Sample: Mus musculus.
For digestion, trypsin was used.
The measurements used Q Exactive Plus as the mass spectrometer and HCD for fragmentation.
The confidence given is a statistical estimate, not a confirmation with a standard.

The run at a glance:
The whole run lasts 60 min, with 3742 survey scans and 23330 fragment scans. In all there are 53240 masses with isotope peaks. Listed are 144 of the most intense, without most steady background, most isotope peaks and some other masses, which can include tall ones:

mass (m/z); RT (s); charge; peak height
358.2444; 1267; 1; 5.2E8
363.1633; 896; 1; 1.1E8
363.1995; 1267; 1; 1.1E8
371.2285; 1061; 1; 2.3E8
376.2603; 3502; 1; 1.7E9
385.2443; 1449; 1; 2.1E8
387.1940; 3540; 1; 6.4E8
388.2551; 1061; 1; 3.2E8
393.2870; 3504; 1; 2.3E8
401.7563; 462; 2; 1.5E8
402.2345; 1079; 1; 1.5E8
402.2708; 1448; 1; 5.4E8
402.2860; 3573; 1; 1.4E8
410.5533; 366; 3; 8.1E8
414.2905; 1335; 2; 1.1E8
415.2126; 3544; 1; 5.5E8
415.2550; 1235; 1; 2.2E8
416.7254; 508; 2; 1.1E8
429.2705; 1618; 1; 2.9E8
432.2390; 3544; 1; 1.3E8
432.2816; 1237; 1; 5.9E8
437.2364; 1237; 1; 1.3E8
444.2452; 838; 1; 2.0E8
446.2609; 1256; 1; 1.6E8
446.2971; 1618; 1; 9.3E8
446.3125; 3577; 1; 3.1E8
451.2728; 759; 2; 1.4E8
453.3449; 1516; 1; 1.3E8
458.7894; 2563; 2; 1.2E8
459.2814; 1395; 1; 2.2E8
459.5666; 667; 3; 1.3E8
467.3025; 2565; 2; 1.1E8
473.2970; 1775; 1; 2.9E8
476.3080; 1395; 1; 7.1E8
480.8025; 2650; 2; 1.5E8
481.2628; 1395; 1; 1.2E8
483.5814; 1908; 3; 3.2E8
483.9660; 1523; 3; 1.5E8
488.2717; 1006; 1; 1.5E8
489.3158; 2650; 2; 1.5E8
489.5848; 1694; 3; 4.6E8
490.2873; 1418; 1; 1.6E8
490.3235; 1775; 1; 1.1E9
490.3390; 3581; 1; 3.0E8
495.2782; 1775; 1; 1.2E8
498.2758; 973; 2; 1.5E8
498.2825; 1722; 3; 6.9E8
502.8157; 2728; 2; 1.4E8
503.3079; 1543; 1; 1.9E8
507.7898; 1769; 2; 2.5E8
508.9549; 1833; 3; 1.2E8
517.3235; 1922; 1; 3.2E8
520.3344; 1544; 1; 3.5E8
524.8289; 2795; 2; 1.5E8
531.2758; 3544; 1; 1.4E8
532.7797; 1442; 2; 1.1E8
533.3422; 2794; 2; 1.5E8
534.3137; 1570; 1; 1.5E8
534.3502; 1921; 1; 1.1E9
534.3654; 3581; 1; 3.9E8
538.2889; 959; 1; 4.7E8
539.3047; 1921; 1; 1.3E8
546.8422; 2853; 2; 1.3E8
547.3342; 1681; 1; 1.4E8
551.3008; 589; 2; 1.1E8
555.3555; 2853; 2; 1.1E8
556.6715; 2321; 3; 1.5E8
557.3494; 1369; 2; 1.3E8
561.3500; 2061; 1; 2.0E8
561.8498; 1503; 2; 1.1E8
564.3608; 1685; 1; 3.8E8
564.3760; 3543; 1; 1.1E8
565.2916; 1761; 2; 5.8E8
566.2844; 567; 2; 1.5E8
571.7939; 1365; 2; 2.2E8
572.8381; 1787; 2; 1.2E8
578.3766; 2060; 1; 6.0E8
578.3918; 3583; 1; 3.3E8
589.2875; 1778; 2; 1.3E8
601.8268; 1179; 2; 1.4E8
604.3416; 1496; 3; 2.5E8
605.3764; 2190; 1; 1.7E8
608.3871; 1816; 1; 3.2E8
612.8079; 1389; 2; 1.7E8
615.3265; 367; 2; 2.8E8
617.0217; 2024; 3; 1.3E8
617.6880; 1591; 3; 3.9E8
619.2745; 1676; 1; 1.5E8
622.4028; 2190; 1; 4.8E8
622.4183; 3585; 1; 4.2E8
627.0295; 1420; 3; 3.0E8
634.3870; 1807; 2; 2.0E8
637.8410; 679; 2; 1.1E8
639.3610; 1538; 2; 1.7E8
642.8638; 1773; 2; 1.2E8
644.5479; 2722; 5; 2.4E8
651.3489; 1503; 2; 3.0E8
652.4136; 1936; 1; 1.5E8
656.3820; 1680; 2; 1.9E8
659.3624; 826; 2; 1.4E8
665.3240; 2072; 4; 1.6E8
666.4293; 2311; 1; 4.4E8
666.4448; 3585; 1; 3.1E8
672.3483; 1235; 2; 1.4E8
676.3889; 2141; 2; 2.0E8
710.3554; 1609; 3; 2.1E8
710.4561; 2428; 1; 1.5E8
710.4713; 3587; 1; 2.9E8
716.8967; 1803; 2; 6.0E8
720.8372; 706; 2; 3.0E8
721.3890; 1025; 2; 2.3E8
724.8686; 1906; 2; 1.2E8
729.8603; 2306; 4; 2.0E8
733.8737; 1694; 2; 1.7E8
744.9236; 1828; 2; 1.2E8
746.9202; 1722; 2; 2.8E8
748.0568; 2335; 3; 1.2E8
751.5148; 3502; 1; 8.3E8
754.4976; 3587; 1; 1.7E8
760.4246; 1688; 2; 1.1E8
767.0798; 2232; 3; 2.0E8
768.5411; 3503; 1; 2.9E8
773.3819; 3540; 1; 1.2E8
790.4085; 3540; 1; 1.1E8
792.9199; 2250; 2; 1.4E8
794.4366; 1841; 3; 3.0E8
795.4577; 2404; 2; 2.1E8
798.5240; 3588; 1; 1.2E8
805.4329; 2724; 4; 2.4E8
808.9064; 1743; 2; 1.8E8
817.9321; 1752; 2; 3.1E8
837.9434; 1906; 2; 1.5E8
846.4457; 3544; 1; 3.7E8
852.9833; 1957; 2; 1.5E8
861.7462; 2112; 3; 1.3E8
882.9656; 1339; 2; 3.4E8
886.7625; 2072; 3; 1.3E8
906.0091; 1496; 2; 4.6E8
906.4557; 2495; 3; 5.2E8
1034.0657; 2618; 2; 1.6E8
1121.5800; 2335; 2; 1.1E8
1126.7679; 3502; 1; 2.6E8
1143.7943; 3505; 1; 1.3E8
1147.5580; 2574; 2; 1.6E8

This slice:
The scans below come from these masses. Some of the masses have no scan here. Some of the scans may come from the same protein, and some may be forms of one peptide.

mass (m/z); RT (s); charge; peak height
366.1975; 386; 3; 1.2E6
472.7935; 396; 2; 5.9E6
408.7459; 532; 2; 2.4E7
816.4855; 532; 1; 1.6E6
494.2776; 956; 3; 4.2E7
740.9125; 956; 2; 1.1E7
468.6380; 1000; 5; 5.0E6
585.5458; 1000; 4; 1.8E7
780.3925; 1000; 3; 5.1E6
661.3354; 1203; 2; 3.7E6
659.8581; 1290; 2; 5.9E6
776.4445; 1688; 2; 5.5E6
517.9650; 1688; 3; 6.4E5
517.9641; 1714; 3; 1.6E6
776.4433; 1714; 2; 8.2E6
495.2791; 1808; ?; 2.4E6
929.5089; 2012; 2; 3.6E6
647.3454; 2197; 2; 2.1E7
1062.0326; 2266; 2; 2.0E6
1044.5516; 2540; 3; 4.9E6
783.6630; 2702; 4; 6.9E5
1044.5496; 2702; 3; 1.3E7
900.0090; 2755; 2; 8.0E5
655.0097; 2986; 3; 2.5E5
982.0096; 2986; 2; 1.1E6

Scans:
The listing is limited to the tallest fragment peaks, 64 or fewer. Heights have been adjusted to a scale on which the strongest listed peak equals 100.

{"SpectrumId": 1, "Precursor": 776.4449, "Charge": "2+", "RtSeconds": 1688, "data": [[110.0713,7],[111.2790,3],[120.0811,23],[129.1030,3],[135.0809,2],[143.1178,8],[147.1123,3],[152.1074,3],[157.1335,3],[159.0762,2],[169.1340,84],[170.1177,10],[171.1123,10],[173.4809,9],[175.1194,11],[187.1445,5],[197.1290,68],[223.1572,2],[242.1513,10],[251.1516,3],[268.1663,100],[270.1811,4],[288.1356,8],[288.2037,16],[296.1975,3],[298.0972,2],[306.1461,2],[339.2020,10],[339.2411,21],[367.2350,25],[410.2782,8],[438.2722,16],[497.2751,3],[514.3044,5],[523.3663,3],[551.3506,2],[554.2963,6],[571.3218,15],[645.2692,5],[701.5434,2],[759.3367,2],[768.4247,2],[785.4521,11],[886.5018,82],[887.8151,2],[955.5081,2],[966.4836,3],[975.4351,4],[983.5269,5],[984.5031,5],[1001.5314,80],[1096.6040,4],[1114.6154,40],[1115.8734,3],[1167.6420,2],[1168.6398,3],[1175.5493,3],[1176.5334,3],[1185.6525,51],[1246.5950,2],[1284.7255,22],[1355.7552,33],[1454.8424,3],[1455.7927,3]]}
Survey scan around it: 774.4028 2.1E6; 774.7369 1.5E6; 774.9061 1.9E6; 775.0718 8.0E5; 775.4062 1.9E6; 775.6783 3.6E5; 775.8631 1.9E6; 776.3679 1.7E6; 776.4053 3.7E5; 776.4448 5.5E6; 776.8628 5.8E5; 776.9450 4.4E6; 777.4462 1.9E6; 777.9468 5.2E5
Identified fragments: internal VA-CO (143.12); a2+ (169.13); internal VA (171.11); y1+ (175.12); b2+ (197.13); internal AVA (242.15); b3+ (268.17); internal VAV (270.18); y2+ (288.20); a4+ (339.24); b4+ (367.24); a5+ (410.28); b5+ (438.27); y4-NH3+ (497.28); y4+ (514.30); y5-NH3+ (554.30); y5+ (571.32); y6-NH3+ (768.42); y6+ (785.45); y7+ (886.50); y8-H2O+ (983.53); y8-NH3+ (984.50); y8+ (1001.53); y9-H2O+ (1096.60); y9+ (1114.62); y10-H2O+ (1167.64); y10+ (1185.65); y11+ (1284.73); y12+ (1355.76)
Candidate sequences: {"PVAVALDTK[+86.0368]GPEIR": "high, 90%"}
Source protein: Pyruvate kinase PKM (Pkm, P52480)

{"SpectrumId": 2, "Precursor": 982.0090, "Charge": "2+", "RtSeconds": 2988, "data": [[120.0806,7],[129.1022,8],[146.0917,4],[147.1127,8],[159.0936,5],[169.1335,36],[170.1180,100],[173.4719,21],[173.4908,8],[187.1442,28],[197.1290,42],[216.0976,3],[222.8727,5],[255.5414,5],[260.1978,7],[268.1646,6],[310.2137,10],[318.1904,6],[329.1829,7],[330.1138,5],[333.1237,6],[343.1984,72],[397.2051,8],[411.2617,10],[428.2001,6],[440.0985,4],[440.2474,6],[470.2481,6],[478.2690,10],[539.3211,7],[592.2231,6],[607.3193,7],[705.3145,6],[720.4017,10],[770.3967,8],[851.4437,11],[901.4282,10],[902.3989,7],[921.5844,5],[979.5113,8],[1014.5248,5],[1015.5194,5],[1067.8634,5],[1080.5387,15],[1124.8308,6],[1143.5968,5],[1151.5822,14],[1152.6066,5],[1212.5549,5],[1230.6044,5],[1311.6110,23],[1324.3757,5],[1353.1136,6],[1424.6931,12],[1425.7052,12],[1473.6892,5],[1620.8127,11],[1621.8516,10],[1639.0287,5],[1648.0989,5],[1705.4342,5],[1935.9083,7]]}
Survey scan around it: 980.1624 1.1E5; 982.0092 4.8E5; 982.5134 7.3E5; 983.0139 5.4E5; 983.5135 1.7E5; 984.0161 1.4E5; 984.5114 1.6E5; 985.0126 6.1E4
Identified fragments: y1-H2O+ (129.10); y1+ (147.11); y2+ (260.20); internal PVI (310.21); internal C[+57.0215]AT (333.12); b3+ (343.20); internal K[+86.0368]PV (411.26); b4+ (440.25); y4+ (478.27); b5+ (539.32); y5+ (607.32); y6+ (720.40); y7+ (851.44); y8+ (979.51); y9+ (1080.54); y10+ (1151.58); y11+ (1311.61); y12+ (1424.69); y12+ iso1 (1425.71); y14+ (1620.81)
Candidate sequences: {"AGK[+86.0368]PVIC[+57.0215]ATQMLESMIK": "high, 90%"}
Source protein: Pyruvate kinase PKM (Pkm, P52480)

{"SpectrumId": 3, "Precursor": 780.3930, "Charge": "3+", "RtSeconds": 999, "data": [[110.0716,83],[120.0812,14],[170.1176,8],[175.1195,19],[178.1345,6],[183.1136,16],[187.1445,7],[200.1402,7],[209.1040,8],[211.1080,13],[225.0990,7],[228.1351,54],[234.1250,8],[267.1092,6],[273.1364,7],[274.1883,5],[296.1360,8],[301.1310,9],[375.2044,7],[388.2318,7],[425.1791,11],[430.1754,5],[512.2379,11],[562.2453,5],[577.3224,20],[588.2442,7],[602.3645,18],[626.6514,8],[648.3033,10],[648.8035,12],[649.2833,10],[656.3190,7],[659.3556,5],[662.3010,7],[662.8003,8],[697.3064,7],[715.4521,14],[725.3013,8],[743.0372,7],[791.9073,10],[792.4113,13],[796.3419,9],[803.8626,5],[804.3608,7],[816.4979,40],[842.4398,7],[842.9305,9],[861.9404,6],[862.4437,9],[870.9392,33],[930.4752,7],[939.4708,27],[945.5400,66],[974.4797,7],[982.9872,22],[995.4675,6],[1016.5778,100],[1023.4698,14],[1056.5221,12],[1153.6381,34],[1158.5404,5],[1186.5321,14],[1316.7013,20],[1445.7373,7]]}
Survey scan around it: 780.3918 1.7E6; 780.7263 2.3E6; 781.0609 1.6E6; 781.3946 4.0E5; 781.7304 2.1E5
Identified fragments: immonium H (110.07); immonium F (120.08); y1+ (175.12); a2+ (200.14); internal HA (209.10); b2-NH3+ (211.11); internal SH (225.10); b2+ (228.14); internal HE (267.11); internal YH-CO (273.14); y2+ (274.19); internal HGT (296.14); internal YH (301.13); b3+ (375.20); y3+ (388.23); internal GTHE (425.18); internal HEY (430.18); b9++ (512.24); y9++ (577.32); y4+ (602.36); b6+ (656.32); b11++ (662.30); b11++ iso1 (662.80); y5+ (715.45); y12++ (791.91); y12++ iso1 (792.41); b14-H2O++ (803.86); b14-H2O++ iso1 (804.36); y6+ (816.50); y14-H2O++ (861.94); y14-H2O++ iso1 (862.44); y14++ (870.94); y15++ (939.47); y7+ (945.54); y16-NH3++ (974.48); y16++ (982.99); a9+ (995.47); y8+ (1016.58); b9+ (1023.47); y17++ (1056.52); y9+ (1153.64); a10+ (1158.54); b10+ (1186.53); y10+ (1316.70); y11+ (1445.74)
Candidate sequences: {"LNFSHGTHEYHAETIK[+86.0368]NVR": "high, 90%"}
Source protein: Pyruvate kinase PKM (Pkm, P52480)

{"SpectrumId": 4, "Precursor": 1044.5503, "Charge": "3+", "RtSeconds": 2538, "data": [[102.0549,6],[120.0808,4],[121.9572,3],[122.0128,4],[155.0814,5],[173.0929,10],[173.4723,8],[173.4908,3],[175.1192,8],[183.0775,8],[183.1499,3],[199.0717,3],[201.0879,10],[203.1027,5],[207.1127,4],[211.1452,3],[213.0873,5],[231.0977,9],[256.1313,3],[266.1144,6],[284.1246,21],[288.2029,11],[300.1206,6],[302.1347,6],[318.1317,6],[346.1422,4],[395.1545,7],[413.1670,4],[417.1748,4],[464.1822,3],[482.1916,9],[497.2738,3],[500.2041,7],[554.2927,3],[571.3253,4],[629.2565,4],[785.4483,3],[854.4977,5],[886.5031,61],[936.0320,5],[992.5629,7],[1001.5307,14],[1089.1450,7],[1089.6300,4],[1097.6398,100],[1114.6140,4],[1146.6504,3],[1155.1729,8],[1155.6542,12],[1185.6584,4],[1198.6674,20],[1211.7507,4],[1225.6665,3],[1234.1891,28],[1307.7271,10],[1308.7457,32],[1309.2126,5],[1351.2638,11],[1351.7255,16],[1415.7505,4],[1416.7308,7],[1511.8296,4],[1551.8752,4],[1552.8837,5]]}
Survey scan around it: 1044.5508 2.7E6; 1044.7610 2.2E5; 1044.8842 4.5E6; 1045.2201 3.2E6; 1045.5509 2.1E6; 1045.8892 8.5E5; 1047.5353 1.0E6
Compared with scan 1, the neutral mass is about 1579.75 Da heavier. Recurring here: that scan's y1+, y2+, y5+, y6+, y7+, y8+, y9+ and y10+.
Identified fragments: a1+ (102.05); immonium F (120.08); internal GP (155.08); a2+ (173.09); y1+ (175.12); b2-H2O+ (183.08); internal PI-CO (183.15); b2+ (201.09); internal TE-CO (203.10); internal PI (211.15); internal DP (213.09); internal TE (231.10); b3-H2O+ (284.12); y2+ (288.20); internal SDP (300.12); b3+ (302.13); internal TES (318.13); b4-H2O+ (413.17); y4-NH3+ (497.27); b5-H2O+ (500.20); y5-NH3+ (554.29); y5+ (571.33); y6+ (785.45); y15++ (854.50); y7+ (886.50); y16++ (936.03); y17++ (992.56); y8+ (1001.53); y19++ (1097.64); y9+ (1114.61); y20-NH3++ (1146.65); y10+ (1185.66); y21++ (1198.67); y22-NH3++ (1225.67); y22++ (1234.19); y23++ (1307.73); y25++ (1415.75); y14+ (1551.88); y14+ iso1 (1552.88)
Candidate sequences: {"EATESFASDPILYRPVAVALDTK[+86.0368]GPEIR": "high, 90%"}
Source protein: Pyruvate kinase PKM (Pkm, P52480)

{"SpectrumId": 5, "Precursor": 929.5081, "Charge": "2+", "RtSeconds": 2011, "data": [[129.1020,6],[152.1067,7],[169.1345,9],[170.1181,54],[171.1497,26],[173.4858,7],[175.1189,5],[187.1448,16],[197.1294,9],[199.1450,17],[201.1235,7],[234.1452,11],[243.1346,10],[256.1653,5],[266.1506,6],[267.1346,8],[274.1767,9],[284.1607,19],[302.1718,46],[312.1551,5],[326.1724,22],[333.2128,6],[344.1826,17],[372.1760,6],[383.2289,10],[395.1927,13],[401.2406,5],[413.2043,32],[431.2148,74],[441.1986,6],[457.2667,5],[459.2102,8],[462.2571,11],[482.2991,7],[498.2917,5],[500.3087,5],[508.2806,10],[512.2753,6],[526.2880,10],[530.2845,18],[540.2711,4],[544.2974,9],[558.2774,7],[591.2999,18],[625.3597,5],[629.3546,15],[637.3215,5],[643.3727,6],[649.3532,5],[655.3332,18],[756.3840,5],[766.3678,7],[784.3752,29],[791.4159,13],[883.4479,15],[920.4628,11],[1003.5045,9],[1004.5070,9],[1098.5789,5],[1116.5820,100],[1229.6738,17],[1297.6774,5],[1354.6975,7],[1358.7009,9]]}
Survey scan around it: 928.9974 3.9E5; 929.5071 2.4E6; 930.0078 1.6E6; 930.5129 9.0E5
Identified fragments: y1-H2O+ (129.10); a2+ (171.15); b2+ (199.15); y2+ (234.15); internal PVE (326.17); y3+ (333.21); internal IEE (372.18); internal VSK[+86.0368]-H2O (383.23); internal VSK[+86.0368] (401.24); internal PVES (413.20); internal SK[+86.0368]E (431.21); internal K[+86.0368]EI (457.27); internal ESIE (459.21); y4+ (462.26); b4-H2O+ (482.30); b4+ (500.31); internal PVESI (526.29); internal VSK[+86.0368]E (530.28); internal SK[+86.0368]EI (544.30); y5+ (591.30); b11-H2O++ (625.36); b5+ (629.35); internal PVESIE (655.33); y7+ (791.42); y8+ (920.46); y10-H2O+ (1098.58); y10+ (1116.58); y11+ (1229.67); y12+ (1358.70)
Candidate sequences: {"VVSK[+86.0368]EIPVESIEEVSK": "high, 90%"}
Source protein: Protein O-GlcNAcase (Oga, Q9EQQ9)

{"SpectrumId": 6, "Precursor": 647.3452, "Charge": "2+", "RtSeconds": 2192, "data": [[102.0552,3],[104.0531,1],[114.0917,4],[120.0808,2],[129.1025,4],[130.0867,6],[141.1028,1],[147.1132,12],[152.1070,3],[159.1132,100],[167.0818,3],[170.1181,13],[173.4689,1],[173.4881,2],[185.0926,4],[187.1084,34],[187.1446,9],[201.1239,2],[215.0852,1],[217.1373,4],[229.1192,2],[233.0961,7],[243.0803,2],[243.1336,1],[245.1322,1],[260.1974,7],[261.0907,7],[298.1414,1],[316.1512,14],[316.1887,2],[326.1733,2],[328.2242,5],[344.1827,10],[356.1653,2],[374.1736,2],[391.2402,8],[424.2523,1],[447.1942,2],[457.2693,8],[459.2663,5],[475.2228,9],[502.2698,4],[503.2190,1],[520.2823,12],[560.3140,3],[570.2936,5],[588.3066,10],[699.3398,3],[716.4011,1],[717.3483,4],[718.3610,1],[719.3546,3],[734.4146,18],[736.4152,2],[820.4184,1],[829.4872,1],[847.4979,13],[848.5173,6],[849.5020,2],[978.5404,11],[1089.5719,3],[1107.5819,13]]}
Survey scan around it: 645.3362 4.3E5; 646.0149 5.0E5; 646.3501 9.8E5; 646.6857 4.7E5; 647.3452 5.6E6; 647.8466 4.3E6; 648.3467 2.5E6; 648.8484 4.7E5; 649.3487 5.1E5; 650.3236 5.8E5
Identified fragments: immonium E (102.06); immonium M (104.05); y1-H2O+ (129.10); y1-NH3+ (130.09); y1+ (147.11); a2+ (159.11); b2+ (187.11); internal VE-CO (201.12); internal ML-CO (217.14); internal VE (229.12); internal EM-CO (233.10); internal EM-H2O (243.08); internal ML (245.13); y2+ (260.20); internal EM (261.09); b3-H2O+ (298.14); b3+ (316.15); internal K[+86.0368]E-CO (316.19); internal K[+86.0368]E-H2O (326.17); internal LK[+86.0368] (328.22); internal K[+86.0368]E (344.18); internal EML-H2O (356.17); internal EML (374.17); y3+ (391.24); y6++ (424.25); b4+ (447.19); internal LK[+86.0368]E (457.27); internal MLK[+86.0368] (459.27); internal K[+86.0368]EM (475.22); y4-H2O+ (502.27); y4+ (520.28); internal EMLK[+86.0368] (588.31); y5-H2O+ (716.40); y5+ (734.41); y6-H2O+ (829.49); y6+ (847.50); y7+ (978.54); y8-H2O+ (1089.57); y8+ (1107.58)
Candidate sequences: {"SVEMLK[+86.0368]EMIK": "high, 90%"}
Source protein: Pyruvate kinase PKM (Pkm, P52480)

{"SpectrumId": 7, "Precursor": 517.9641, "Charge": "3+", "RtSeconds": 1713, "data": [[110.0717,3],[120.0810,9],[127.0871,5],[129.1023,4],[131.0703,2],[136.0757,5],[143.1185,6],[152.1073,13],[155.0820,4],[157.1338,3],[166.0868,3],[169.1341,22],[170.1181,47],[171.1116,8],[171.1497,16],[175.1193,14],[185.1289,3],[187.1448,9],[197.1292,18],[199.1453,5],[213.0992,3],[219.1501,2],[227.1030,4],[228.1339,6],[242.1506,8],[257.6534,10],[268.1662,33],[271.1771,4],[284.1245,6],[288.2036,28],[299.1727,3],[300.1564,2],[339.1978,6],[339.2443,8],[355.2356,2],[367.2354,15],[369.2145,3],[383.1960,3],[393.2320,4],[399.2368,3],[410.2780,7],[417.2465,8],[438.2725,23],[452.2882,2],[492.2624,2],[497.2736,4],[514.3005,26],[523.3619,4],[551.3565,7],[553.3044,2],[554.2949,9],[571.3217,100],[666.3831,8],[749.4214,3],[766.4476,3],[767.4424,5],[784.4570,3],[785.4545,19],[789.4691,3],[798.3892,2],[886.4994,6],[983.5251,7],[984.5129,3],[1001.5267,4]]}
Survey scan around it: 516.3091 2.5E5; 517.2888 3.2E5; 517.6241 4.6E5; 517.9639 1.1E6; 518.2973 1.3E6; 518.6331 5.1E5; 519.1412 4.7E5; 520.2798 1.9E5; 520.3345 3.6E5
The same neutral mass as scan 1, in a different charge state and at about the same time. Shared peaks include that scan's b5+, y1+, y2+, y4+, y5+, y6+, y7+ and y8+.
Identified fragments: internal GP-CO (127.09); internal VA-CO (143.12); internal GP (155.08); internal AL-CO (157.13); a2+ (169.13); internal VA (171.11); y1+ (175.12); internal AL (185.13); b2+ (197.13); internal PE (227.10); internal AVA (242.15); y4++ (257.65); b3+ (268.17); y2-NH3+ (271.18); internal GPE (284.12); y2+ (288.20); internal ALD (300.16); internal AVAL (355.24); b4+ (367.24); internal K[+86.0368]GP (369.21); y6++ (393.23); y3-H2O+ (399.24); a5+ (410.28); y3+ (417.25); b5+ (438.27); y8-H2O++ (492.26); y4-NH3+ (497.27); y4+ (514.30); a6+ (523.36); b6+ (551.36); y5-NH3+ (554.29); y5+ (571.32); b7+ (666.38); b8-H2O+ (749.42); y6+ (785.45); y7+ (886.50); y8-H2O+ (983.53); y8+ (1001.53)
Candidate sequences: {"PVAVALDTK[+86.0368]GPEIR": "high, 90%"}
Source protein: Pyruvate kinase PKM (Pkm, P52480)

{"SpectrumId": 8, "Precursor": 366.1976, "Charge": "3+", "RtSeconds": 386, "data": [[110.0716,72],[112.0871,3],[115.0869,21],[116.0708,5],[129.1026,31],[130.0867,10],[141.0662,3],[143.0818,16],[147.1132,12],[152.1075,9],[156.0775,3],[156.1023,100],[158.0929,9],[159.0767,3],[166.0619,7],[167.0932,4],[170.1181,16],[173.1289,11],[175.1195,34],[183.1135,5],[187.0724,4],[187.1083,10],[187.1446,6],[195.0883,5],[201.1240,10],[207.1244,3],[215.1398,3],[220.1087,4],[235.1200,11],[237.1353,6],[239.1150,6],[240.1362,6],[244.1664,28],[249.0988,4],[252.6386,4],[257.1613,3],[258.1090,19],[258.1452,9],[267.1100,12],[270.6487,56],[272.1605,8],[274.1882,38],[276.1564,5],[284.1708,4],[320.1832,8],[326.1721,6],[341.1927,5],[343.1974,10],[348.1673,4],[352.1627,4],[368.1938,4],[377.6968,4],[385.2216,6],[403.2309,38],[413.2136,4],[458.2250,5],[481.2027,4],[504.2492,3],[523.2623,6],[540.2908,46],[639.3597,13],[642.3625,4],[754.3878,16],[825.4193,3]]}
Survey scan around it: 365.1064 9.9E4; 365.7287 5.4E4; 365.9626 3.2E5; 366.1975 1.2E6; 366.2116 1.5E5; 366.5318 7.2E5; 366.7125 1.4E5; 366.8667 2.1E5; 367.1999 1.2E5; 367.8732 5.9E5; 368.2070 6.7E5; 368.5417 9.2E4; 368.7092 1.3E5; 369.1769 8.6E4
Identified fragments: immonium H (110.07); immonium R-NH3 (112.09); internal AA-CO (115.09); internal AA (143.08); y1-NH3+ (158.09); internal AD-CO (159.08); a1+ (173.13); y1+ (175.12); internal AD (187.07); internal VH (237.14); internal HE-CO (239.12); a2+ (244.17); internal HE-H2O (249.10); y2-NH3+ (257.16); internal AAD (258.11); internal HE (267.11); y4++ (270.65); b2+ (272.16); y2+ (274.19); y5++ (320.18); b3-NH3+ (326.17); b3+ (343.20); internal DVH (352.16); y6++ (377.70); y3-H2O+ (385.22); y3+ (403.23); y7++ (413.21); b4+ (458.23); internal DVHE (481.20); y4-NH3+ (523.26); y4+ (540.29); y5+ (639.36); y6+ (754.39); y7+ (825.42)
Candidate sequences: {"K[+72.0211]AADVHEVR": "high, 90%"}
Source protein: Pyruvate kinase PKM (Pkm, P52480)

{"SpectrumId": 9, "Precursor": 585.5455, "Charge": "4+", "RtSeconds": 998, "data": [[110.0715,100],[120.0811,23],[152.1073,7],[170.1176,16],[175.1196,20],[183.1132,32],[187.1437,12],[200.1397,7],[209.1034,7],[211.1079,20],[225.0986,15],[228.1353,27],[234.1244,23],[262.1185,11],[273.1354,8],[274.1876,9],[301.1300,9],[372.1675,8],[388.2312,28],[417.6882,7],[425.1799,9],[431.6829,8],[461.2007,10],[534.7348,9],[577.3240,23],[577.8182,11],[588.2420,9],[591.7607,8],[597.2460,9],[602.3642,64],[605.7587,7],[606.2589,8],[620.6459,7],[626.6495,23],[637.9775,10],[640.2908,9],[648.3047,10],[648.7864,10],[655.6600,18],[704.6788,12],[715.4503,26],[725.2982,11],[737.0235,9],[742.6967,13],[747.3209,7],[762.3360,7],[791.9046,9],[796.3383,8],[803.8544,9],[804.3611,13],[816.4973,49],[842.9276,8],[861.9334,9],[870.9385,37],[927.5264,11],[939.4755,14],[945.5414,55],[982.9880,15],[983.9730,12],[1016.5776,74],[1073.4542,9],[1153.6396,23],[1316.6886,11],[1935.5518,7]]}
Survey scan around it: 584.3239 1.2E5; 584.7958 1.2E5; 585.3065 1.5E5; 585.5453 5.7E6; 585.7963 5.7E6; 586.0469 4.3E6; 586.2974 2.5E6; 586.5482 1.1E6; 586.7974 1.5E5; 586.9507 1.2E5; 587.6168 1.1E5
Same neutral mass as scan 3, in a different charge state and at about the same time. The peaks in common include scan 3's y8+, y9+, y9++, y10+, y12++, y14++, y15++ and y16++.
Identified fragments: immonium H (110.07); immonium F (120.08); y1+ (175.12); a2+ (200.14); internal HA (209.10); b2-NH3+ (211.11); internal SH (225.10); b2+ (228.14); internal NF-CO (234.12); internal NF (262.12); internal YH-CO (273.14); y2+ (274.19); internal YH (301.13); internal FSH (372.17); y3+ (388.23); internal GTHE (425.18); y9++ (577.32); y4+ (602.36); y15+++ (626.65); y16+++ (655.66); y17+++ (704.68); y5+ (715.45); y18+++ (742.70); b13++ (762.34); y12++ (791.90); b14-H2O++ (803.85); b14-H2O++ iso1 (804.36); y6+ (816.50); y14-H2O++ (861.93); y14++ (870.94); y7-H2O+ (927.53); y15++ (939.48); y7+ (945.54); y16++ (982.99); y8+ (1016.58); y9+ (1153.64); y10+ (1316.69)
Candidate sequences: {"LNFSHGTHEYHAETIK[+86.0368]NVR": "high, 90%"}
Source protein: Pyruvate kinase PKM (Pkm, P52480)

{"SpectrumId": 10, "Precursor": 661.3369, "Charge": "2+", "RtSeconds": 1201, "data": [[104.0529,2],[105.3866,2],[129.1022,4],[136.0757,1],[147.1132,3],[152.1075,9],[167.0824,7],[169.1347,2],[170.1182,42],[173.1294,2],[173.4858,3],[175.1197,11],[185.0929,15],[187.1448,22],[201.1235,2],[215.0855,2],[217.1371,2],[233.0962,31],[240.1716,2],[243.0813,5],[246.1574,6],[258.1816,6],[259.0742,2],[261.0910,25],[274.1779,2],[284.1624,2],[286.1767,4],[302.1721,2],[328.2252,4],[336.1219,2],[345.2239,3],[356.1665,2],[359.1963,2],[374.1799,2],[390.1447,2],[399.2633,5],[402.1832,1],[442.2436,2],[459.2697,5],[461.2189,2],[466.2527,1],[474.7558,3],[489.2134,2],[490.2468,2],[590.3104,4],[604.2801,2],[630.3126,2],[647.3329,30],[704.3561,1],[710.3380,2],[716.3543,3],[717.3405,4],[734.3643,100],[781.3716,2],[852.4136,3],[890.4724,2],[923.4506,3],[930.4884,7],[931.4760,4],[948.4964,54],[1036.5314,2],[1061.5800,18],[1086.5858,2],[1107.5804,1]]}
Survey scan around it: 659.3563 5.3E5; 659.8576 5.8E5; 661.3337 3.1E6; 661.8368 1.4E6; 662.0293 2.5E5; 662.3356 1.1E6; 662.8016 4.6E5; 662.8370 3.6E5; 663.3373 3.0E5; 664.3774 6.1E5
Identified fragments: immonium M (104.05); y1+ (175.12); a2+ (233.10); b2-H2O+ (243.08); y2+ (246.16); b2+ (261.09); y3+ (345.22); b3-H2O+ (356.17); b3+ (374.18); internal IK[+70.0419]S (399.26); y4-NH3+ (442.24); y4+ (459.27); y8++ (474.76); y8-H2O+ (930.49); y8-NH3+ (931.48); y8+ (948.50); y9+ (1061.58)
Candidate sequences: {"EMIK[+70.0419]SGM[+15.9949]NVAR": "high, 85%"}
Source protein: Pyruvate kinase PKM (Pkm, P52480)

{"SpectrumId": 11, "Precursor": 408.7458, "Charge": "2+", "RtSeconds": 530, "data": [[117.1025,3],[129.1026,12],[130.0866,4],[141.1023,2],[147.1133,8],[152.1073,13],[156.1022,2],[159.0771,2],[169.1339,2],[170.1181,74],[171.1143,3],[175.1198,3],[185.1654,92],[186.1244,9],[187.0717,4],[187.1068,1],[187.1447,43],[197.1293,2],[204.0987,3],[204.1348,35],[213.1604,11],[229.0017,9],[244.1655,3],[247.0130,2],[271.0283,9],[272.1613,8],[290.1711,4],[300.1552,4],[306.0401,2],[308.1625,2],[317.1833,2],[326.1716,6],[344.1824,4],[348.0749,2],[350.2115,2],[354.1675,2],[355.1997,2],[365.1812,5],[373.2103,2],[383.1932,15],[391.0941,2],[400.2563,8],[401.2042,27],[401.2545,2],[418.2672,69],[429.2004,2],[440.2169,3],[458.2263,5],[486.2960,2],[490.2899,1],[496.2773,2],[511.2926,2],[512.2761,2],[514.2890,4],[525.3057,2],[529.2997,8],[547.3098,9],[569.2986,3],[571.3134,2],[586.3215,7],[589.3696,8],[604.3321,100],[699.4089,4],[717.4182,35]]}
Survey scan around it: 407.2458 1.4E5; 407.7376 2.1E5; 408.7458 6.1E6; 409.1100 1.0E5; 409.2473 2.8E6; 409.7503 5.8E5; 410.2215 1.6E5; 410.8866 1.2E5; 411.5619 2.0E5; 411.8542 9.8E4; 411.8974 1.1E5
Identified fragments: y1-H2O+ (129.10); y1-NH3+ (130.09); y1+ (147.11); internal GE-CO (159.08); internal LG (171.11); a2+ (185.17); y2-H2O+ (186.12); internal GE (187.07); y2-NH3+ (187.11); y2+ (204.13); b2+ (213.16); internal K[+86.0368]G-CO (244.17); internal K[+86.0368]G (272.16); internal LGE (300.16); internal EK[+86.0368]-H2O (326.17); internal EK[+86.0368] (344.18); internal GEK[+86.0368]-H2O (383.19); y3-H2O+ (400.26); internal GEK[+86.0368] (401.20); y3+ (418.27); internal GEK[+86.0368]G (458.23); internal LGEK[+86.0368] (514.29); y4-H2O+ (529.30); y4+ (547.31); y5-H2O+ (586.32); y5+ (604.33); y6-H2O+ (699.41); y6+ (717.42)
Candidate sequences: {"VLGEK[+86.0368]GK": "high, 90%"}
Source protein: Pyruvate kinase PKM (Pkm, P52480)

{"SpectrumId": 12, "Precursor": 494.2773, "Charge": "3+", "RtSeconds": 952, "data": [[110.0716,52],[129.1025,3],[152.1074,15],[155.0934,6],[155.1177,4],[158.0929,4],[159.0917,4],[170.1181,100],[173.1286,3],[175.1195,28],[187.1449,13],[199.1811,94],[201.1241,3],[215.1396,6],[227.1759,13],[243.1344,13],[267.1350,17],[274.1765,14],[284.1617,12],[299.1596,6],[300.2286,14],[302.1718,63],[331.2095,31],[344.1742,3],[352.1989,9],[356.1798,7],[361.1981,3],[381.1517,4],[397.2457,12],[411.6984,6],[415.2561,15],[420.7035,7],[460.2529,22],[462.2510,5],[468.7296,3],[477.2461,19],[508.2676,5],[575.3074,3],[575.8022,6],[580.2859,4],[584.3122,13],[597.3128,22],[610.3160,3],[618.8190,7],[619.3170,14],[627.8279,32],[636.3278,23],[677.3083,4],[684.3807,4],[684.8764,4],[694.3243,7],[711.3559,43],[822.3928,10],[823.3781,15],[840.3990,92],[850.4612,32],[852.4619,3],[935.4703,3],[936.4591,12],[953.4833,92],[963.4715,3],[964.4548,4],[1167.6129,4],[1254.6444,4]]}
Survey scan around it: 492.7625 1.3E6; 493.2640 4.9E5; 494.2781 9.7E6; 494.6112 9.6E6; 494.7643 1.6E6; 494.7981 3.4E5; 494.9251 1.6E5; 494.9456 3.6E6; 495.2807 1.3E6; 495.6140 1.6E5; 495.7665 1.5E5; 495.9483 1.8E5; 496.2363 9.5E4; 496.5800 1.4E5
Identified fragments: immonium H (110.07); y1-NH3+ (158.09); internal IS-CO (173.13); y1+ (175.12); a2+ (199.18); internal IS (201.12); internal IE-CO (215.14); b2+ (227.18); internal IE (243.13); internal SK[+86.0368]-CO (274.18); internal SK[+86.0368]-H2O (284.16); y5++ (299.16); internal SK[+86.0368] (302.17); y3+ (331.21); y6++ (356.18); internal ENH (381.15); internal ISK[+86.0368]-H2O (397.25); y7-H2O++ (411.70); internal ISK[+86.0368] (415.26); y7++ (420.70); y4+ (460.25); y8-NH3++ (468.73); y8++ (477.25); y9-H2O++ (575.31); y5-NH3+ (580.29); y9++ (584.31); y5+ (597.31); y10-H2O++ (618.82); y10-NH3++ (619.32); y10++ (627.83); y6-NH3+ (694.32); y6+ (711.36); y7-H2O+ (822.39); y7-NH3+ (823.38); y7+ (840.40); y8-H2O+ (935.47); y8-NH3+ (936.46); y8+ (953.48); y9+ (1167.61); y10+ (1254.64)
Candidate sequences: {"IISK[+86.0368]IENHEGVR": "high, 90%"}
Source protein: Pyruvate kinase PKM (Pkm, P52480)

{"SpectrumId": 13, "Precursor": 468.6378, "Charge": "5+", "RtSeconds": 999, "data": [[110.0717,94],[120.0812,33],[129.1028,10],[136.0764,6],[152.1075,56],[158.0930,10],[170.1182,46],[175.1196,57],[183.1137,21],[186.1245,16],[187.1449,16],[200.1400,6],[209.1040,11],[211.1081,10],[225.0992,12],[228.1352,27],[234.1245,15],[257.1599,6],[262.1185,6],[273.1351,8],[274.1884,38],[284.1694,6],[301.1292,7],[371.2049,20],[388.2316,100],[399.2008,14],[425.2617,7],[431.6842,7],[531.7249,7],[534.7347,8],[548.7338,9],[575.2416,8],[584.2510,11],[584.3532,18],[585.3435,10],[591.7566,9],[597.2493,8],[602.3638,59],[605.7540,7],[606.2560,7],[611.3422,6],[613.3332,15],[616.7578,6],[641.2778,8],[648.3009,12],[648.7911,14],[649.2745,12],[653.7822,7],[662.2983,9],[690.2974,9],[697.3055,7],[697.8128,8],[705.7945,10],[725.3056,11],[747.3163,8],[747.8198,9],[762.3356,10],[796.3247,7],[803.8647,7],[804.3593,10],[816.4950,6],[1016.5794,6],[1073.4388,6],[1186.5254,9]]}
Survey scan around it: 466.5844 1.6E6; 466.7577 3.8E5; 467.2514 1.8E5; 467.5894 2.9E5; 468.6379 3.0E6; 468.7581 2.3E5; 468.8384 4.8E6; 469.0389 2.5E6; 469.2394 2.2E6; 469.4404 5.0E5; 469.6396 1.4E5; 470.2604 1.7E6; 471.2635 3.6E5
Same neutral mass as scan 9, in a different charge state and at about the same time. Recurring here: scan 9's b2+, b13++, y1+, y2+, y3+, y4+, y6+ and y8+.
Identified fragments: immonium H (110.07); immonium F (120.08); immonium Y (136.08); y1-NH3+ (158.09); y1+ (175.12); a2+ (200.14); internal HA (209.10); b2-NH3+ (211.11); internal SH (225.10); b2+ (228.14); internal NF-CO (234.12); y2-NH3+ (257.16); internal NF (262.12); internal YH-CO (273.14); y2+ (274.19); internal YH (301.13); y3-NH3+ (371.20); y3+ (388.23); y4-H2O+ (584.35); y4+ (602.36); b11-NH3++ (653.78); b11++ (662.30); b12++ (697.81); b13++ (762.34); b14-H2O++ (803.86); b14-H2O++ iso1 (804.36); y6+ (816.50); y8+ (1016.58); b10+ (1186.53)
Candidate sequences: {"LNFSHGTHEYHAETIK[+86.0368]NVR": "high, 90%"}
Source protein: Pyruvate kinase PKM (Pkm, P52480)

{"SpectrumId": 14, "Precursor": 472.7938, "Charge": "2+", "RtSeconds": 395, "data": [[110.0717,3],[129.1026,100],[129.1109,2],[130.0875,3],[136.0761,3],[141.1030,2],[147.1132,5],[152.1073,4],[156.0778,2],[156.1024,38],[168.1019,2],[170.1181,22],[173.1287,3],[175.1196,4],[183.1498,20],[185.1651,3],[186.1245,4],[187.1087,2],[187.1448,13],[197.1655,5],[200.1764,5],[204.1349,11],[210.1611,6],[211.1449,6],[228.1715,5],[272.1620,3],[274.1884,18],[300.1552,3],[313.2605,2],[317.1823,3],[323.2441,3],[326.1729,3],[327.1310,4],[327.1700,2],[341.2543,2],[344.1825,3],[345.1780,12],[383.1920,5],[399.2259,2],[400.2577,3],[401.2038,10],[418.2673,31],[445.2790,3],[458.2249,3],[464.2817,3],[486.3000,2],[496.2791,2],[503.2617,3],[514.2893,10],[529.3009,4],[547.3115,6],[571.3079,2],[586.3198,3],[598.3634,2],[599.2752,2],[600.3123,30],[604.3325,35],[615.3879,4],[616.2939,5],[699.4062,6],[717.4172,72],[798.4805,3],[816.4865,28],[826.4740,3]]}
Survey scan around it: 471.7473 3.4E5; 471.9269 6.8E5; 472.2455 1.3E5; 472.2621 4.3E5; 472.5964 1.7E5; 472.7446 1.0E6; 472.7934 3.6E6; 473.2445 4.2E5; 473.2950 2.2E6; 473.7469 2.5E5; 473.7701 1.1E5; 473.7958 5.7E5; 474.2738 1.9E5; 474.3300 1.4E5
Against scan 11, the neutral mass is about 128.10 Da heavier. The peaks in common include that scan's y1+, y2+, y3+, y4+, y5+ and y6+. Shifted by that mass: scan 11's b2+ to 341.25 (b3+ here).
Identified fragments: y1-H2O+ (129.10); y1-NH3+ (130.09); y1+ (147.11); y2-H2O+ (186.12); y2-NH3+ (187.11); a2+ (200.18); y2+ (204.13); b2-H2O+ (210.16); b2-NH3+ (211.14); b2+ (228.17); internal LGE (300.16); a3+ (313.26); b3-H2O+ (323.24); b3+ (341.25); internal GEK[+86.0368]-H2O (383.19); internal VLGE (399.23); y3-H2O+ (400.26); internal GEK[+86.0368] (401.20); y3+ (418.27); internal GEK[+86.0368]G (458.22); parent-NH3++ (464.28); internal LGEK[+86.0368] (514.29); y4-H2O+ (529.30); y4+ (547.31); y5-H2O+ (586.32); y5+ (604.33); y6-H2O+ (699.41); y6+ (717.42); b7+ (798.48); y7+ (816.49)
Candidate sequences: {"KVLGEK[+86.0368]GK": "high, 90%"}
Source protein: Pyruvate kinase PKM (Pkm, P52480)

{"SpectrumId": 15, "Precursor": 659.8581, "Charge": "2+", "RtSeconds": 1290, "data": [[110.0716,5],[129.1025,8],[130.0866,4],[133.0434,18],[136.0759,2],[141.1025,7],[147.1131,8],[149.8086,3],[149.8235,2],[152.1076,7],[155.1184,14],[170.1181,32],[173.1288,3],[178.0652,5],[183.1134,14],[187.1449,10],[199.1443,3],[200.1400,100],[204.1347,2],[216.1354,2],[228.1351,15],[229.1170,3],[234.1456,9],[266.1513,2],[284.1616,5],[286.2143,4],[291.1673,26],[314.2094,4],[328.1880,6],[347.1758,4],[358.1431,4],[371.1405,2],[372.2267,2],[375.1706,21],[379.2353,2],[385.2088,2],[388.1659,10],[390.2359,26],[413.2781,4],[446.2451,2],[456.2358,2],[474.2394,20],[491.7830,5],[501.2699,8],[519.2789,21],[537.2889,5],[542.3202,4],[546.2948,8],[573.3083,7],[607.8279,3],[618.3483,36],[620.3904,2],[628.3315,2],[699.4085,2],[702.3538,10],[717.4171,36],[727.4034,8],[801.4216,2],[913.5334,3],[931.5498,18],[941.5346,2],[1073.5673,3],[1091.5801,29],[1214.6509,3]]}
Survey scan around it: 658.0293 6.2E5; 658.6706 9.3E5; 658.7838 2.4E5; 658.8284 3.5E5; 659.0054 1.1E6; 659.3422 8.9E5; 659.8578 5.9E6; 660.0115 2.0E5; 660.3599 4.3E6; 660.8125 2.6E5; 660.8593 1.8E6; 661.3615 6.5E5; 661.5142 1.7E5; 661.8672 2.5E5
Identified fragments: y1-H2O+ (129.10); y1-NH3+ (130.09); immonium C(cam) (133.04); y1+ (147.11); internal VV (199.14); a2+ (200.14); y2-H2O+ (216.14); b2+ (228.14); internal VE (229.12); y2+ (234.15); internal K[+86.0368]V-CO (286.21); y3+ (291.17); internal K[+86.0368]V (314.21); internal VVE (328.19); internal C[+57.0215]K[+86.0368]-CO (347.18); b3-NH3+ (371.14); y4-H2O+ (372.23); internal C[+57.0215]K[+86.0368] (375.17); internal VEVG (385.21); b3+ (388.17); y4+ (390.24); internal K[+86.0368]VV (413.28); b7-H2O++ (456.24); internal C[+57.0215]K[+86.0368]V (474.24); y5-H2O+ (501.27); y5+ (519.28); y9-H2O++ (537.29); internal K[+86.0368]VVE (542.32); y9++ (546.29); internal C[+57.0215]K[+86.0368]VV (573.31); y6+ (618.35); y7-H2O+ (699.41); y7+ (717.42); y8-H2O+ (913.53); y8+ (931.55); y9-H2O+ (1073.57); y9+ (1091.58)
Candidate sequences: {"NIC[+57.0215]K[+86.0368]VVEVGSK": "high, 90%"}
Source protein: Pyruvate kinase PKM (Pkm, P52480)

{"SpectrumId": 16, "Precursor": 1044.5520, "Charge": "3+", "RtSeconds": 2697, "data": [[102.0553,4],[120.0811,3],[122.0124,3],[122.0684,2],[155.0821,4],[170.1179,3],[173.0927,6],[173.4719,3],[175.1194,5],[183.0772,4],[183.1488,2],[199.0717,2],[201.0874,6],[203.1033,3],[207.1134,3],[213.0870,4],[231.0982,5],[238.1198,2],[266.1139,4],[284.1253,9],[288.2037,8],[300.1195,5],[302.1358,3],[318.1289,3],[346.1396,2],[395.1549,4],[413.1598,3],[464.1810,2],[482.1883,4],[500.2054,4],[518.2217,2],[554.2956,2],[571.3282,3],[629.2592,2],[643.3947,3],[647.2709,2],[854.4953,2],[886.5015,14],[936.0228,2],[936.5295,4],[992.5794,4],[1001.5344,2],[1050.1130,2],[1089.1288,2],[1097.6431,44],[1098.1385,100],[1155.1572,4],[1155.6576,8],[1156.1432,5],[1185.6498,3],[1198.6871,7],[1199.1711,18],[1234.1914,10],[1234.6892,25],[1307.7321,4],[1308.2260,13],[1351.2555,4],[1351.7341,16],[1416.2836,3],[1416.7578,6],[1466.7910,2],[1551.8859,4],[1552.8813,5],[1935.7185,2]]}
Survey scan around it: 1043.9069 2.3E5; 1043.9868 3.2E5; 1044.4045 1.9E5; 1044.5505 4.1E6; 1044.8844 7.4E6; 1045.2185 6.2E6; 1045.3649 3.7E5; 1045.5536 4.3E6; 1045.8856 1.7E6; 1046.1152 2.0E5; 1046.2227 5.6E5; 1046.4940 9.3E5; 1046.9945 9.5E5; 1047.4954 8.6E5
The same precursor as scan 4, but 3 min later. The peaks in common include that scan's y14+, y15++, y16++, y17++, y19++, y21++, y22++ and y23++.
Identified fragments: a1+ (102.06); immonium F (120.08); a2+ (173.09); y1+ (175.12); b2-H2O+ (183.08); b2+ (201.09); b3-H2O+ (284.13); y2+ (288.20); internal SDP (300.12); b3+ (302.14); b4-H2O+ (413.16); b5-H2O+ (500.21); b5+ (518.22); y5-NH3+ (554.30); y5+ (571.33); internal PILYR (643.39); b6-H2O+ (647.27); y15++ (854.50); y7+ (886.50); y16++ (936.02); y16++ iso1 (936.53); y17++ (992.58); y8+ (1001.53); y19-NH3++ (1089.13); y19++ (1097.64); y19++ iso1 (1098.14); y20++ (1155.16); y20++ iso1 (1155.66); y10+ (1185.65); y21++ (1198.69); y22++ (1234.19); y22++ iso1 (1234.69); y23++ (1307.73); y24++ (1351.26); y14+ (1551.89); y14+ iso1 (1552.88)
Candidate sequences: {"EATESFASDPILYRPVAVALDTK[+86.0368]GPEIR": "high, 85%"}
Source protein: Pyruvate kinase PKM (Pkm, P52480)

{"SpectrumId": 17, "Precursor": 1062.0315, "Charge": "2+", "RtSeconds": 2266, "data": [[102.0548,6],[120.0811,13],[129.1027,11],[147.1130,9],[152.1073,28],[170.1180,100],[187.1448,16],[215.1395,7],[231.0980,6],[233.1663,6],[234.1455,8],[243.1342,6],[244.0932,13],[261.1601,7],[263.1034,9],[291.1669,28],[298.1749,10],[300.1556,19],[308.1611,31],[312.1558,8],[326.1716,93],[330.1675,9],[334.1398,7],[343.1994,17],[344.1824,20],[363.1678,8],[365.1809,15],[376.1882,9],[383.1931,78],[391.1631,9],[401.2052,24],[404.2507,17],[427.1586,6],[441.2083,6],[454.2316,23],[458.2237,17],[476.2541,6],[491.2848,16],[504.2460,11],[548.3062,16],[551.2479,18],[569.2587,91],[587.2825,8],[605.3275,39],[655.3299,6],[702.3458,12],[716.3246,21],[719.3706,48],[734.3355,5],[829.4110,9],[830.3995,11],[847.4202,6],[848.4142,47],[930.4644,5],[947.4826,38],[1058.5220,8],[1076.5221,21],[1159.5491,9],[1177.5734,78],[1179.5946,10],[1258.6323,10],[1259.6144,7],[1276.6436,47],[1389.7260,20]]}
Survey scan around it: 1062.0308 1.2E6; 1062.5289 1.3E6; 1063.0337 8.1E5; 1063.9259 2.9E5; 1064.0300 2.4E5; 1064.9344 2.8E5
Identified fragments: a1+ (102.05); immonium F (120.08); y1-H2O+ (129.10); y1+ (147.11); internal TE (231.10); internal FL-CO (233.17); y2+ (234.15); internal EN (244.09); internal FL (261.16); internal DF (263.10); y3+ (291.17); internal VTE-H2O (312.16); b2-H2O+ (326.17); internal VTE (330.17); internal ADF (334.14); internal K[+86.0368]GA (343.20); b2+ (344.18); internal DFL (376.19); b3-H2O+ (383.19); internal GADF (391.16); b3+ (401.21); y4+ (404.25); b4-H2O+ (454.23); internal K[+86.0368]GAD (458.22); y5+ (491.28); y6+ (548.31); b5-H2O+ (569.26); y7+ (605.33); y8-NH3+ (702.35); b6-H2O+ (716.32); y8+ (719.37); b6+ (734.34); b7-H2O+ (829.41); b7-NH3+ (830.40); b7+ (847.42); y9+ (848.41); y10-NH3+ (930.46); y10+ (947.48); y11-H2O+ (1058.52); y11+ (1076.52); b10-NH3+ (1159.55); y12+ (1177.57); b11-NH3+ (1258.63); y13-NH3+ (1259.61); y13+ (1276.64); y14+ (1389.73)
Candidate sequences: {"EK[+86.0368]GADFLVTEVENGGSLGSK": "high, 90%"}
Source protein: Pyruvate kinase PKM (Pkm, P52480)

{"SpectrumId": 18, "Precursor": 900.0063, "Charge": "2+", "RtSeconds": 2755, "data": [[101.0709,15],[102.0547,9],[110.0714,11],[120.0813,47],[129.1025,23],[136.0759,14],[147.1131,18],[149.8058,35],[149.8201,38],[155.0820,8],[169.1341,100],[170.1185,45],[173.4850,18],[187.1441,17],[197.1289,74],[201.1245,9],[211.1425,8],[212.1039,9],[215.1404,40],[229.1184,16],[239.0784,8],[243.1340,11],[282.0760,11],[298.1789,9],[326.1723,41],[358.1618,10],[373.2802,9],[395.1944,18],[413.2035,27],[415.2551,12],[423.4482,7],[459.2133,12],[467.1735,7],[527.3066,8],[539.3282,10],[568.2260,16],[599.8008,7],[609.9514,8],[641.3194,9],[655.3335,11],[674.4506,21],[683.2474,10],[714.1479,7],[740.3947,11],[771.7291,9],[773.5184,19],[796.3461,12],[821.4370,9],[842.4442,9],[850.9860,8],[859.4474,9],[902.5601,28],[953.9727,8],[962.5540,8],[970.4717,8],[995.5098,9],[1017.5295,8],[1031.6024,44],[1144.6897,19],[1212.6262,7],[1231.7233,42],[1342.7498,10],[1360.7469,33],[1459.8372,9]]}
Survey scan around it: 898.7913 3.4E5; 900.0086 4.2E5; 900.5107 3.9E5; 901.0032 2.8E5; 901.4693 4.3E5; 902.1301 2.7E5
Identified fragments: a1+ (102.05); y1-H2O+ (129.10); y1+ (147.11); a2+ (215.14); b2+ (243.13); internal PVE (326.17); internal EEV (358.16); y3+ (373.28); internal PVES (413.20); internal SK[+86.0368]I (415.26); internal ESIE (459.21); b6+ (655.33); y5+ (674.45); y6+ (773.52); y7+ (902.56); y8+ (1031.60); y9+ (1144.69); y10+ (1231.72); y11-H2O+ (1342.75); y11+ (1360.75); y12+ (1459.84)
Candidate sequences: {"EIPVESIEEVSK[+86.0368]IIK": "high, 90%"}
Source protein: Protein O-GlcNAcase (Oga, Q9EQQ9)

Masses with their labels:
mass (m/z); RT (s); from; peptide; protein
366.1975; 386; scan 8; K[+72.0211]AADVHEVR; Pkm
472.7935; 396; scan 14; KVLGEK[+86.0368]GK; Pkm
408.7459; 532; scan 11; VLGEK[+86.0368]GK; Pkm
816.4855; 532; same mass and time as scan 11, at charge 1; VLGEK[+86.0368]GK; Pkm
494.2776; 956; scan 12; IISK[+86.0368]IENHEGVR; Pkm
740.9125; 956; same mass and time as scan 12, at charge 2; IISK[+86.0368]IENHEGVR; Pkm
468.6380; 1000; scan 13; LNFSHGTHEYHAETIK[+86.0368]NVR; Pkm
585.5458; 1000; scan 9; LNFSHGTHEYHAETIK[+86.0368]NVR; Pkm
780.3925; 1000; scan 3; LNFSHGTHEYHAETIK[+86.0368]NVR; Pkm
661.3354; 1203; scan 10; EMIK[+70.0419]SGM[+15.9949]NVAR; Pkm
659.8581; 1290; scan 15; NIC[+57.0215]K[+86.0368]VVEVGSK; Pkm
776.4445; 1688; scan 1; PVAVALDTK[+86.0368]GPEIR; Pkm
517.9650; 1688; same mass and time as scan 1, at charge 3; PVAVALDTK[+86.0368]GPEIR; Pkm
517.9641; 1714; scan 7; PVAVALDTK[+86.0368]GPEIR; Pkm
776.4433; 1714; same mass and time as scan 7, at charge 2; PVAVALDTK[+86.0368]GPEIR; Pkm
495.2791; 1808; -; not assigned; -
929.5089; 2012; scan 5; VVSK[+86.0368]EIPVESIEEVSK; Oga
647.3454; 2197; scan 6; SVEMLK[+86.0368]EMIK; Pkm
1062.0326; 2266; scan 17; EK[+86.0368]GADFLVTEVENGGSLGSK; Pkm
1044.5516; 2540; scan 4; EATESFASDPILYRPVAVALDTK[+86.0368]GPEIR; Pkm
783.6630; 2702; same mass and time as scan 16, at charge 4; EATESFASDPILYRPVAVALDTK[+86.0368]GPEIR; Pkm
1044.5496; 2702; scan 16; EATESFASDPILYRPVAVALDTK[+86.0368]GPEIR; Pkm
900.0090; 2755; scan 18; EIPVESIEEVSK[+86.0368]IIK; Oga
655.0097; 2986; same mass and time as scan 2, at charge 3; AGK[+86.0368]PVIC[+57.0215]ATQMLESMIK; Pkm
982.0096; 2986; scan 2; AGK[+86.0368]PVIC[+57.0215]ATQMLESMIK; Pkm

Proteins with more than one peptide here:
- Scans 1, 2, 3, 4, 6, 7, 8, 9, 10, 11, 12, 13, 14, 15, 16 and 17: 12 peptides of Pyruvate kinase PKM (Pkm, P52480). These scans cover residues 57-120, 163-173, 187-206, 247-263, 267-278 and 320-336 of its 531 residues.
- Scans 5 and 18: 2 peptides of Protein O-GlcNAcase (Oga, Q9EQQ9). These scans cover residues 254-272 of its 916 residues.